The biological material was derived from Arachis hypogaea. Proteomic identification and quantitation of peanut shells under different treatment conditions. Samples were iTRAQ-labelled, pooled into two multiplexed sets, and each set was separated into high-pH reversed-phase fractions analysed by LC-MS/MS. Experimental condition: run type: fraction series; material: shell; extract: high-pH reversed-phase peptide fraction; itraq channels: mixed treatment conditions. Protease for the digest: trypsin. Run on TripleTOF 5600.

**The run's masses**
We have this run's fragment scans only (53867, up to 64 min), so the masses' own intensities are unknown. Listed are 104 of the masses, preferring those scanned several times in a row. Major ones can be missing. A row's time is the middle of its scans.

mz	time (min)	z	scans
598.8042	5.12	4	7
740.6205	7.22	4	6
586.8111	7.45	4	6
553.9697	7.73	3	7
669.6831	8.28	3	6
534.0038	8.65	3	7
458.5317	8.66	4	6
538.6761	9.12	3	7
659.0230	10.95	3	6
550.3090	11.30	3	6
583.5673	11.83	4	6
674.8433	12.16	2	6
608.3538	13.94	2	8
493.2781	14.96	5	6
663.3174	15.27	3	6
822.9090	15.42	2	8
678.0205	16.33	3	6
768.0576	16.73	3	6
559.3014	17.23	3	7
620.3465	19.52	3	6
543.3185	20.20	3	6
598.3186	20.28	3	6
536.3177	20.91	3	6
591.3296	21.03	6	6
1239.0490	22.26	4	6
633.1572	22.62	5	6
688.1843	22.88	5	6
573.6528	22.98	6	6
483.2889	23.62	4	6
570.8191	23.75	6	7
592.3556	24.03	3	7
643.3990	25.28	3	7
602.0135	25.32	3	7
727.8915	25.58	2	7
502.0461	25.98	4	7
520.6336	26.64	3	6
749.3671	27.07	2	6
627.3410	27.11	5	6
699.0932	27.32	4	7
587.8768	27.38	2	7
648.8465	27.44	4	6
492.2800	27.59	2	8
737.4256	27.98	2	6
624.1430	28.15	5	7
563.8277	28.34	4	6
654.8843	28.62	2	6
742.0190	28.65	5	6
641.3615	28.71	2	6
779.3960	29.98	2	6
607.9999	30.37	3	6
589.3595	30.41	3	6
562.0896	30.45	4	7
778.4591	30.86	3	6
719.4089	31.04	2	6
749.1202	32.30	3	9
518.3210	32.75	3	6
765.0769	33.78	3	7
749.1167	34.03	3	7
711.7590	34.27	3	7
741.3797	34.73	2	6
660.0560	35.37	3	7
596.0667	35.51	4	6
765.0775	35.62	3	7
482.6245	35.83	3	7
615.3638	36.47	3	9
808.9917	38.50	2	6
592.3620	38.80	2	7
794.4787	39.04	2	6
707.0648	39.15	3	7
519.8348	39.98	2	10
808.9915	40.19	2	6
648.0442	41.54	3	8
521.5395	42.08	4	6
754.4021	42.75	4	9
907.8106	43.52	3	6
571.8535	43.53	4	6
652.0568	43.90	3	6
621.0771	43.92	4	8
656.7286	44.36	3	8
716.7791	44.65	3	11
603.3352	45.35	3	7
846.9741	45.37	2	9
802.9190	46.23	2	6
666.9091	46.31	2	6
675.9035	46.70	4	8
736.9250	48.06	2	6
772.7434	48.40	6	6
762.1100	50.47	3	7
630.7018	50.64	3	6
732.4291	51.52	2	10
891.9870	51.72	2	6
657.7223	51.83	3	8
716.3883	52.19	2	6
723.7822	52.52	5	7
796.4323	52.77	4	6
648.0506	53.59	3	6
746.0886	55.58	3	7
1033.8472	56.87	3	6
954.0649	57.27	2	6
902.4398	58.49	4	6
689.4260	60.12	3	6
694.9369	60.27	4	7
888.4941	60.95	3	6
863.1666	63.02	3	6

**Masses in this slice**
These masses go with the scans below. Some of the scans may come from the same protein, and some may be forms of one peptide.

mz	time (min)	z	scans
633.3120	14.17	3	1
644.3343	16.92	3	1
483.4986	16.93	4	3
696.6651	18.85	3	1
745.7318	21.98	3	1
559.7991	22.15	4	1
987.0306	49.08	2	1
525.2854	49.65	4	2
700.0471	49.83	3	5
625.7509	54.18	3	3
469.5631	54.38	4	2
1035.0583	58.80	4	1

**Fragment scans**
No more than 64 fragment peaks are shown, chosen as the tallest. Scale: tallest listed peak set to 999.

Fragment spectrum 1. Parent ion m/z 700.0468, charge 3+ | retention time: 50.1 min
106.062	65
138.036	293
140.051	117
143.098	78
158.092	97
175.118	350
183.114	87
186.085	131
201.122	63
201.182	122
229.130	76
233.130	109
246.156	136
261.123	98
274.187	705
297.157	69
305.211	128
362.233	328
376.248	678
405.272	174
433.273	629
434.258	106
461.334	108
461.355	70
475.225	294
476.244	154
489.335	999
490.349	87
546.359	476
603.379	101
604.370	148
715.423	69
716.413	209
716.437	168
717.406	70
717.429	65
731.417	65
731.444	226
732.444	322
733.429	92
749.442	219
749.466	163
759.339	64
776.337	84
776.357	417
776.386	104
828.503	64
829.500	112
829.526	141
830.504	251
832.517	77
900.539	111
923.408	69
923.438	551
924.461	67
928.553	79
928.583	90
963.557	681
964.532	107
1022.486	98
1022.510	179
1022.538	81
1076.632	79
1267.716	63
Annotation:
| m/z | ion |
|---|---|
| 175.12 | y1 +R |
| 246.16 | y2 +A |
| 476.24 | y4 +TE |
| 776.36 | y7 +GNE |
| 923.41 | y8 +F |
| 1022.49 | y9 +V |
| 376.25 | b1 +[iTRAQ8plex]-A |
| 489.34 | b2 +L |
| 749.44 | b4 +PY |
| 963.56 | b6 +VD |
| 1076.63 | b7 +I |
| 158.09 | y1-NH3 |
| 229.13 | y2-NH3 |
| 759.34 | y7-NH3 |
| 731.44 | b4-H2O |
| 830.50 | b5-H2O |
| 461.33 | a2 |
| 305.21 | tag ion |
Candidates, best first:
* [iTRAQ8plex]-ALPYVDIVFGNETEAR	99%
From: Adenosine kinase (Ahy_A02g005504, A0A445E7D6)

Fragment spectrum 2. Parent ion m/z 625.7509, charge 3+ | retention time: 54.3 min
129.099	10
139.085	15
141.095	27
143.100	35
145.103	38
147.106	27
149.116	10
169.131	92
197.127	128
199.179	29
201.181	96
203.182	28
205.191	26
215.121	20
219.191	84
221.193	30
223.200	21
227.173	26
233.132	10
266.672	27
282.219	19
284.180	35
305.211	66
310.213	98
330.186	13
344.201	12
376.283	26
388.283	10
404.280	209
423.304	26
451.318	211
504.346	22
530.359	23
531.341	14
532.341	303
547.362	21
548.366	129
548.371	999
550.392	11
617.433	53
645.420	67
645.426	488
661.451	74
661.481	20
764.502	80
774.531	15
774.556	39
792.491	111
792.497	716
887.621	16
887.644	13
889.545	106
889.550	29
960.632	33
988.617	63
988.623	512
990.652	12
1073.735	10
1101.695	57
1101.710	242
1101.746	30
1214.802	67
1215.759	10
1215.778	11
Annotation:
| m/z | ion |
|---|---|
| 451.32 | y1 +K[iTRAQ8plex] |
| 548.37 | y2 +P |
| 661.45 | y3 +L |
| 774.53 | y4 +L |
| 887.62 | y5 +I |
| 404.28 | b1 +[iTRAQ8plex]-V |
| 532.34 | b2 +Q |
| 645.43 | b3 +L |
| 792.49 | b4 +F |
| 889.55 | b5 +P |
| 988.62 | b6 +V |
| 1101.70 | b7 +I |
| 1214.80 | b8 +L |
| 530.36 | y2-H2O |
| 531.34 | y2-NH3 |
| 376.28 | a1 |
| 504.35 | a2 |
| 617.43 | a3 |
| 764.50 | a4 |
| 197.13 | internal PV |
| 310.21 | internal PVI |
| 305.21 | tag ion |
Candidates, best first:
* [iTRAQ8plex]-VQLFPVILLPK[iTRAQ8plex]	99%
From: Adenosine kinase (Ahy_A02g005504, A0A445E7D6)

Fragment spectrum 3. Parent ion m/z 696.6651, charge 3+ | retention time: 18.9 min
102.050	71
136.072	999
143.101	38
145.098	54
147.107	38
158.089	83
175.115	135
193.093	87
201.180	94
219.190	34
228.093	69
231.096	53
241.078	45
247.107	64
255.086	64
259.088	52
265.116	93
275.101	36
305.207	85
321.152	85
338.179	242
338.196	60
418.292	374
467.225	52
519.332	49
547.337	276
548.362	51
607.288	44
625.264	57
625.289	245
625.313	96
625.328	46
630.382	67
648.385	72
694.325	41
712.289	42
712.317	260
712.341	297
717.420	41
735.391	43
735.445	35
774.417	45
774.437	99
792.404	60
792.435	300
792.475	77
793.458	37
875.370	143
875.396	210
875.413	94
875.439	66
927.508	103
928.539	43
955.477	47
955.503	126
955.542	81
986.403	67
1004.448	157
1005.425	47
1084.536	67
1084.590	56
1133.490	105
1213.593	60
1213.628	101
Annotation:
| m/z | ion |
|---|---|
| 338.18 | y2 +YR |
| 467.23 | y3 +E |
| 625.29 | y5 +GT |
| 712.32 | y6 +S |
| 875.40 | y7 +Y |
| 1004.45 | y8 +E |
| 1133.49 | y9 +E |
| 418.29 | b1 +[iTRAQ8plex]-L |
| 547.34 | b2 +E |
| 648.39 | b3 +T |
| 792.44 | b5 +SG |
| 955.50 | b6 +Y |
| 1084.54 | b7 +E |
| 1213.59 | b8 +E |
| 321.15 | y2-NH3 |
| 607.29 | y5-H2O |
| 694.33 | y6-H2O |
| 986.40 | y8-H2O |
| 712.29 | y12-NH3(2+) |
| 630.38 | b3-H2O |
| 717.42 | b4-H2O |
| 774.44 | b5-H2O |
| 927.51 | a6 |
| 231.10 | internal ET |
Candidates, best first:
* [iTRAQ8plex]-LETSGYEEYSGTEYR	99%
From: DUF5110 domain-containing protein (Ahy_Scaffold1g107315, A0A444WVB5)

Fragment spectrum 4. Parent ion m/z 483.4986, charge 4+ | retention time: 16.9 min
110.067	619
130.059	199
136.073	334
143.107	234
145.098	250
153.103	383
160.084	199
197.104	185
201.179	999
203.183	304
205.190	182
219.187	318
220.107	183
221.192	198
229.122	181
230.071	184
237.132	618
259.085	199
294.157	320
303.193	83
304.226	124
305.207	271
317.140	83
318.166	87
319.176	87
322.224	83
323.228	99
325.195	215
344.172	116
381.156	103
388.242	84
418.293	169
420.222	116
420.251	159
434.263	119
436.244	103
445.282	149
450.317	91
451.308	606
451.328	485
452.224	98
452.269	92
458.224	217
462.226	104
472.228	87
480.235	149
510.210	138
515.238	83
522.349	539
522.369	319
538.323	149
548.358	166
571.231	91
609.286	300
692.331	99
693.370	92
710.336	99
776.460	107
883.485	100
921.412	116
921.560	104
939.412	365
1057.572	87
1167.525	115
Annotation:
| m/z | ion |
|---|---|
| 451.33 | y1 +K[iTRAQ8plex] |
| 522.35 | y2 +A |
| 237.13 | b2 +VH |
| 294.16 | b3 +G |
| 480.24 | b4 +W |
| 609.29 | b5 +E |
| 710.34 | b6 +T |
| 939.41 | b8 +DN |
| 1167.53 | b10 +VE |
| 110.07 | b2-H2O(2+) |
| 462.23 | b4-H2O |
| 692.33 | b6-H2O |
Candidates, best first:
* VHGWETDNVEEIAK[iTRAQ8plex]	99%
From: Adenosine kinase (Ahy_A02g005504, A0A445E7D6)

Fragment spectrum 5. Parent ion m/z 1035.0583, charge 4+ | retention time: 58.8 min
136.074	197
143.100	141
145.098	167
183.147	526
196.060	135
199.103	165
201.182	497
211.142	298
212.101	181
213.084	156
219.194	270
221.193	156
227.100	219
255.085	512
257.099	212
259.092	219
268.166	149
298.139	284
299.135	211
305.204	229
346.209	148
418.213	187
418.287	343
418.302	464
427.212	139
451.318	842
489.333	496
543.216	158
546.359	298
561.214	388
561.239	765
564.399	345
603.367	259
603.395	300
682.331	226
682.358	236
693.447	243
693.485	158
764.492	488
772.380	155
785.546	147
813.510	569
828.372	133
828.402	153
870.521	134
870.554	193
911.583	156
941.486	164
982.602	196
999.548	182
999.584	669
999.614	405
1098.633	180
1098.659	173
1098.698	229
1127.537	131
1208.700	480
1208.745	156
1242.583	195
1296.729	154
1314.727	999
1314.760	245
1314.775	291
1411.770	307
Annotation:
| m/z | ion |
|---|---|
| 451.32 | y1 +K[iTRAQ8plex] |
| 564.40 | y2 +L |
| 693.45 | y3 +E |
| 764.49 | y4 +A |
| 982.60 | y6 +AF |
| 1208.70 | y8 +PE |
| 418.30 | b1 +[iTRAQ8plex]-I |
| 489.33 | b2 +A |
| 546.36 | b3 +G |
| 603.37 | b4 +G |
| 813.51 | b6 +PL |
| 870.52 | b7 +G |
| 999.58 | b8 +E |
| 1098.66 | b9 +V |
| 1314.73 | b11 +TD |
| 1411.77 | b12 +P |
| 1296.73 | b11-H2O |
| 268.17 | internal GPL |
| 298.14 | internal PEA |
| 299.14 | internal PGGS |
| 136.07 | imm Y |
Candidates, best first:
* [iTRAQ8plex]-IAGGPLGEVTDPLYPGGSFDPLGLADDPEAFAELK[iTRAQ8plex]	90%
From: Chlorophyll a-b binding protein, chloroplastic (Ahy_A05g021819, A0A445CYP2)

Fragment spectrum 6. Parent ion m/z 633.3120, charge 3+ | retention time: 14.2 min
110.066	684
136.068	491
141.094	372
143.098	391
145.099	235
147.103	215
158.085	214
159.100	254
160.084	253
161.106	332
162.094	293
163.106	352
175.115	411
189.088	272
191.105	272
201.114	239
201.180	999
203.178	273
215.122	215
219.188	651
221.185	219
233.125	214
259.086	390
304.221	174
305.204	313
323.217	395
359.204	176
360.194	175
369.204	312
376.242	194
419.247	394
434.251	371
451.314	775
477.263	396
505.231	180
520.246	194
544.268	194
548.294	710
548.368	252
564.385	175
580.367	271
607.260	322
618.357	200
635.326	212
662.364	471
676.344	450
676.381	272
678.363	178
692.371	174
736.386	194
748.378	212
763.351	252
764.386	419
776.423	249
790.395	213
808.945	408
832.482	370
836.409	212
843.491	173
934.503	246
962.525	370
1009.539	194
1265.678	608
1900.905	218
Annotation:
| m/z | ion |
|---|---|
| 360.19 | y3 +QGR |
| 607.26 | y5 +SC[Carbamidomethyl] |
| 763.35 | y7 +GV |
| 434.25 | b1 +[iTRAQ8plex]-E |
| 662.36 | b3 +ID |
| 832.48 | b5 +GL |
Candidates, best first:
* [iTRAQ8plex]-EIDGLESSGVSC[Carbamidomethyl]QGR	90%
From: Adenylosuccinate synthetase, chloroplastic (PURA, A0A444ZJY2)

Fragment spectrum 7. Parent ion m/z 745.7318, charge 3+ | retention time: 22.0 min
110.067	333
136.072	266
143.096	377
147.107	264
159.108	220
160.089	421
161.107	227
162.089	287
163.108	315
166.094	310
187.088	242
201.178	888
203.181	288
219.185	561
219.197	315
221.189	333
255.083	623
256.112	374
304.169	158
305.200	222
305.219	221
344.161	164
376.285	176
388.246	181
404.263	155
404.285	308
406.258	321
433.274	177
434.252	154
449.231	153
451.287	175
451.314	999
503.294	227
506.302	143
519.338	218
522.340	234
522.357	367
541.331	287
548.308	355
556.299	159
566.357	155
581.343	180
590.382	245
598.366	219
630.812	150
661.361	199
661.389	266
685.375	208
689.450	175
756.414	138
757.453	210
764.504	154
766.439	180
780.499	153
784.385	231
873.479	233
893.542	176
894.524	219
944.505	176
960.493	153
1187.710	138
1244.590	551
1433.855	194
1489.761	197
Against scan 4, the neutral mass is about 304.21 Da heavier. Shared peaks include that scan's y2. Moved by the same mass: scan 4's b2 to 541.33, b3 to 598.37.
Annotation:
| m/z | ion |
|---|---|
| 451.31 | y1 +K[iTRAQ8plex] |
| 522.36 | y2 +A |
| 893.54 | y5 +EEI |
| 404.29 | b1 +[iTRAQ8plex]-V |
| 541.33 | b2 +H |
| 598.37 | b3 +G |
| 766.44 | b4-H2O |
| 376.29 | a1 |
Candidates, best first:
* [iTRAQ8plex]-VHGWETDNVEEIAK[iTRAQ8plex]	90%
From: Adenosine kinase (Ahy_A02g005504, A0A445E7D6)

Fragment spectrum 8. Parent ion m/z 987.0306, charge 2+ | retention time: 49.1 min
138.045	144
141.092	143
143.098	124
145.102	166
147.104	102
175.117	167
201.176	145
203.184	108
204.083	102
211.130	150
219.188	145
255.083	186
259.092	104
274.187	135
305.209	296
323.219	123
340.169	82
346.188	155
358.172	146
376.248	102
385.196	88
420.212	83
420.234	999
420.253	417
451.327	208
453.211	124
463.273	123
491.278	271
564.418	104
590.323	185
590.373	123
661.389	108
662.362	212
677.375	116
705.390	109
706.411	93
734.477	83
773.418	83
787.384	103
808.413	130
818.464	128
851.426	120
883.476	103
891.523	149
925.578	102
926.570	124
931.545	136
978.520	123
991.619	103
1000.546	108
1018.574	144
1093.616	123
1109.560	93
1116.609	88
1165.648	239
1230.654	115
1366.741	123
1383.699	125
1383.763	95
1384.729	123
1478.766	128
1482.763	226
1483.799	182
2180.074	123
Annotation:
| m/z | ion |
|---|---|
| 175.12 | y1 +R |
| 1383.70 | y12 |
| 1482.76 | y13 +V |
| 420.23 | b1 +[iTRAQ8plex]-N[Deamidated] |
| 491.28 | b2 +A |
| 677.38 | b4 +VS |
| 808.41 | b5 +M |
| 773.42 | y7-H2O |
| 1000.55 | y9-H2O |
| 463.27 | a2 |
| 978.52 | precursor-NH3(2+) |
Candidates, best first:
* [iTRAQ8plex]-N[Deamidated]AVSMFQVESSILSR	70%
* other	30%
From: DUF5110 domain-containing protein (Ahy_Scaffold1g107315, A0A444WVB5), if the peptide is right

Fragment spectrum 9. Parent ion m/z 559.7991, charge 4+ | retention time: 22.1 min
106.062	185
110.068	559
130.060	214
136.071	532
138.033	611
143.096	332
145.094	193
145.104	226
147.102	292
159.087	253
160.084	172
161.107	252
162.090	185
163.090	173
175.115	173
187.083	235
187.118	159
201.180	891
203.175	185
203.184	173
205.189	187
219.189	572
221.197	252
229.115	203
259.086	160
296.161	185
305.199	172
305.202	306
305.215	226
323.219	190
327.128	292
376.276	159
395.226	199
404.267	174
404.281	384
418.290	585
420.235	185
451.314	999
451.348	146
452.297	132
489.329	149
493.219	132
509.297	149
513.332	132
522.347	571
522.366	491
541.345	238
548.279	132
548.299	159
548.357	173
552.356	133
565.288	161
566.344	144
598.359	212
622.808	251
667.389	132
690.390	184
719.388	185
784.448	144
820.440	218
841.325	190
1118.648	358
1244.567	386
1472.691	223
Relative to scan 7, the neutral mass is about 0.99 Da heavier. Recurring here: that scan's b1, b3, y1 and y2.
Annotation:
| m/z | ion |
|---|---|
| 451.31 | y1 +K[iTRAQ8plex] |
| 522.35 | y2 +A |
| 404.28 | b1 +[iTRAQ8plex]-V |
| 541.35 | b2 +H |
| 598.36 | b3 +G |
| 784.45 | b4 +W |
| 565.29 | b7(2+) +ETD |
| 1244.57 | b8 +N[Deamidated] |
| 622.81 | b8(2+) |
| 1472.69 | b10 +VE |
Candidates, best first:
* [iTRAQ8plex]-VHGWETDN[Deamidated]VEEIAK[iTRAQ8plex]	90%
* [iTRAQ8plex]-VHGWETDNVEEIAK[iTRAQ8plex] isolated at M+1	5%
Deamidation and a 13C precursor both add about 1 Da.
From: Adenosine kinase (Ahy_A02g005504, A0A445E7D6)

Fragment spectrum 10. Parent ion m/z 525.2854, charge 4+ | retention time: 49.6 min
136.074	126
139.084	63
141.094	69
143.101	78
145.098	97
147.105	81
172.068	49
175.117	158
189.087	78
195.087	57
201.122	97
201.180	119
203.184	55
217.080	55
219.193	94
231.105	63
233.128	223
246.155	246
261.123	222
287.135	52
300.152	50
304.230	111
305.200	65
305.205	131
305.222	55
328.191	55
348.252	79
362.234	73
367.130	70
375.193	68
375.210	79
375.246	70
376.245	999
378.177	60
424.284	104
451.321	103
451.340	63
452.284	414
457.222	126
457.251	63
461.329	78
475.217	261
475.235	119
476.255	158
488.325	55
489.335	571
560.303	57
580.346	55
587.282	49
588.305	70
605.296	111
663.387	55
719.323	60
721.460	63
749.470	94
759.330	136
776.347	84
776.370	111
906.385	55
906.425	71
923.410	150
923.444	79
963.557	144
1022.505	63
Same neutral mass as scan 1, in a different charge state. Shared peaks include scan 1's b2, b6, y1, y2, y4, y7, y8 and y9.
Annotation:
| m/z | ion |
|---|---|
| 175.12 | y1 +R |
| 246.16 | y2 +A |
| 375.19 | y3 +E |
| 476.26 | y4 +T |
| 605.30 | y5 +E |
| 719.32 | y6 +N |
| 776.35 | y7 +G |
| 923.41 | y8 +F |
| 1022.51 | y9 +V |
| 376.25 | b1 +[iTRAQ8plex]-A |
| 489.34 | b2 +L |
| 963.56 | b6 |
| 587.28 | y5-H2O |
| 759.33 | y7-NH3 |
| 906.39 | y8-NH3 |
| 348.25 | a1 |
| 461.33 | a2 |
| 233.13 | internal PY-CO |
| 261.12 | internal PY |
| 475.22 | internal PYVD |
| 136.07 | imm Y |
Candidates, best first:
* [iTRAQ8plex]-ALPYVDIVFGNETEAR	99%
From: Adenosine kinase (Ahy_A02g005504, A0A445E7D6)

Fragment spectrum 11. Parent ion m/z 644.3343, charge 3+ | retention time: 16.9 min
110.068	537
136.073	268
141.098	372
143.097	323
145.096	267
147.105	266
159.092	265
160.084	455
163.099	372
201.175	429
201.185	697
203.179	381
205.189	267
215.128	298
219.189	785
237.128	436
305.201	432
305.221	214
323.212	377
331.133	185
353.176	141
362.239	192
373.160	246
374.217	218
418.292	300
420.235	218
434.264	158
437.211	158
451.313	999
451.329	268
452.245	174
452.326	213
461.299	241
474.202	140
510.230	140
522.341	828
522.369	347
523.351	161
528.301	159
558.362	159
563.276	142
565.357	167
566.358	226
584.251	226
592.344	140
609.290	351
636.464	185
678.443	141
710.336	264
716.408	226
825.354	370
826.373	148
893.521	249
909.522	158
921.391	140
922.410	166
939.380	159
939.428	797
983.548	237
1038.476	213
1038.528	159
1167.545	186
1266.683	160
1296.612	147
Annotation:
| m/z | ion |
|---|---|
| 451.31 | y1 +K[iTRAQ8plex] |
| 893.52 | y5 |
| 710.34 | b6 |
| 825.35 | b7 +D |
| 939.38 | b8 +N |
| 1038.48 | b9 +V |
| 584.25 | b10(2+) +E |
| 921.39 | b8-H2O |
| 110.07 | imm H |
| 159.09 | imm W |
Candidates, best first:
* VHGWETDNVEEIAK[iTRAQ8plex]	60%
* other	40%
From: Adenosine kinase (Ahy_A02g005504, A0A445E7D6), if the peptide is right

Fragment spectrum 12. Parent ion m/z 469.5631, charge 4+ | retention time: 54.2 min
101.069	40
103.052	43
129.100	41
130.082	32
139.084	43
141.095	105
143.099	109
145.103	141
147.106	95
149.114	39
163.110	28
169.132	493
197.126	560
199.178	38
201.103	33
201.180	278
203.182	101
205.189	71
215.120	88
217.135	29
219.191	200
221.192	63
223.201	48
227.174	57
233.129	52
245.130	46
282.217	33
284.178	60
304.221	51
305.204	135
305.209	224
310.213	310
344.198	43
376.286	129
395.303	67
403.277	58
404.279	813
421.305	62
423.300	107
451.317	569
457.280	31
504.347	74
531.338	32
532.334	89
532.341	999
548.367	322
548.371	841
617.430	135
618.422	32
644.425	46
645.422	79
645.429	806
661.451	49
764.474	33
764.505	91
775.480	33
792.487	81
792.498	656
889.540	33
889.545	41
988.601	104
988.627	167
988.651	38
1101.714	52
Same neutral mass as scan 2, in a different charge state and at about the same time. Recurring here: scan 2's b3, b4, b5, b6, b7, y1, y2 and y3.
Annotation:
| m/z | ion |
|---|---|
| 451.32 | y1 +K[iTRAQ8plex] |
| 548.37 | y2 +P |
| 661.45 | y3 +L |
| 404.28 | b1 +[iTRAQ8plex]-V |
| 532.34 | b2 +Q |
| 645.42 | b3 +L |
| 792.49 | b4 +F |
| 889.55 | b5 +P |
| 988.60 | b6 +V |
| 1101.71 | b7 +I |
| 531.34 | y2-NH3 |
| 644.43 | y3-NH3 |
| 376.29 | a1 |
| 504.35 | a2 |
| 617.43 | a3 |
| 310.21 | internal PVI |
| 344.20 | internal FPV |
| 457.28 | internal LFPV |
| 305.21 | tag ion |
Candidates, best first:
* [iTRAQ8plex]-VQLFPVILLPK[iTRAQ8plex]	99%
From: Adenosine kinase (Ahy_A02g005504, A0A445E7D6)

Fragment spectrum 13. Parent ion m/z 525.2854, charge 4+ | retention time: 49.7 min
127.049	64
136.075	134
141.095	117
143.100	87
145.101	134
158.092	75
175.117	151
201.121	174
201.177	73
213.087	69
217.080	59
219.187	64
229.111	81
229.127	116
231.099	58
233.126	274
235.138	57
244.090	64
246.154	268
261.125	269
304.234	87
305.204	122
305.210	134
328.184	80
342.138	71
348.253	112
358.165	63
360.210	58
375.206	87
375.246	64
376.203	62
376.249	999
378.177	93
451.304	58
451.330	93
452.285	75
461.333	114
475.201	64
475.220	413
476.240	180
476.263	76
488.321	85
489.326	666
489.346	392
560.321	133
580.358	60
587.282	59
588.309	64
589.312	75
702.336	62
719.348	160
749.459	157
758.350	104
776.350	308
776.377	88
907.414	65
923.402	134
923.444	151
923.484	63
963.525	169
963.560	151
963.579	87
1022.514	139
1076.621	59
The same precursor as scan 10 and at about the same time. Recurring here: that scan's b1, b2, b6, y1, y2, y7 and y8.
Annotation:
| m/z | ion |
|---|---|
| 175.12 | y1 +R |
| 246.15 | y2 +A |
| 476.24 | y4 +TE |
| 776.35 | y7 +GNE |
| 923.40 | y8 +F |
| 376.25 | b1 +[iTRAQ8plex]-A |
| 489.33 | b2 +L |
| 749.46 | b4 +PY |
| 963.56 | b6 +VD |
| 1076.62 | b7 +I |
| 158.09 | y1-NH3 |
| 229.13 | y2-NH3 |
| 358.17 | y3-NH3 |
| 587.28 | y5-H2O |
| 758.35 | y7-H2O |
| 348.25 | a1 |
| 461.33 | a2 |
| 244.09 | internal NE |
| 328.18 | internal VDI |
| 136.08 | imm Y |
| 305.21 | tag ion |
Candidates, best first:
* [iTRAQ8plex]-ALPYVDIVFGNETEAR	99%
From: Adenosine kinase (Ahy_A02g005504, A0A445E7D6)

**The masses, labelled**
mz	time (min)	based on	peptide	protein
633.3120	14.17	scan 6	[iTRAQ8plex]-EIDGLESSGVSC[Carbamidomethyl]QGR	PURA
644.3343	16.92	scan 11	VHGWETDNVEEIAK[iTRAQ8plex] (uncertain)	Adenosine kinase (A0A445E7D6), if the peptide is right
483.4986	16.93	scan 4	VHGWETDNVEEIAK[iTRAQ8plex]	Adenosine kinase (A0A445E7D6)
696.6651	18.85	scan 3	[iTRAQ8plex]-LETSGYEEYSGTEYR	DUF5110 domain-containing protein (A0A444WVB5)
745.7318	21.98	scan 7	[iTRAQ8plex]-VHGWETDNVEEIAK[iTRAQ8plex]	Adenosine kinase (A0A445E7D6)
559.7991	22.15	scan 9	[iTRAQ8plex]-VHGWETDN[Deamidated]VEEIAK[iTRAQ8plex]	Adenosine kinase (A0A445E7D6)
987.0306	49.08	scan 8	[iTRAQ8plex]-N[Deamidated]AVSMFQVESSILSR (uncertain)	DUF5110 domain-containing protein (A0A444WVB5), if the peptide is right
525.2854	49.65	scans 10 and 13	[iTRAQ8plex]-ALPYVDIVFGNETEAR	Adenosine kinase (A0A445E7D6)
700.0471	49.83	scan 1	[iTRAQ8plex]-ALPYVDIVFGNETEAR	Adenosine kinase (A0A445E7D6)
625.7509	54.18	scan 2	[iTRAQ8plex]-VQLFPVILLPK[iTRAQ8plex]	Adenosine kinase (A0A445E7D6)
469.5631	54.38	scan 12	[iTRAQ8plex]-VQLFPVILLPK[iTRAQ8plex]	Adenosine kinase (A0A445E7D6)
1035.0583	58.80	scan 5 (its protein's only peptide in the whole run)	[iTRAQ8plex]-IAGGPLGEVTDPLYPGGSFDPLGLADDPEAFAELK[iTRAQ8plex]	Chlorophyll a-b binding protein, chloroplastic (A0A445CYP2) (rests on one peptide)

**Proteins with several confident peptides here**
- Scans 1, 2, 4, 7, 9, 10, 12 and 13: 3 peptides of Adenosine kinase (Ahy_A02g005504, A0A445E7D6). These scans cover residues 212-227, 232-245 and 277-287 of its 343 residues. Scan 11 may belong here too.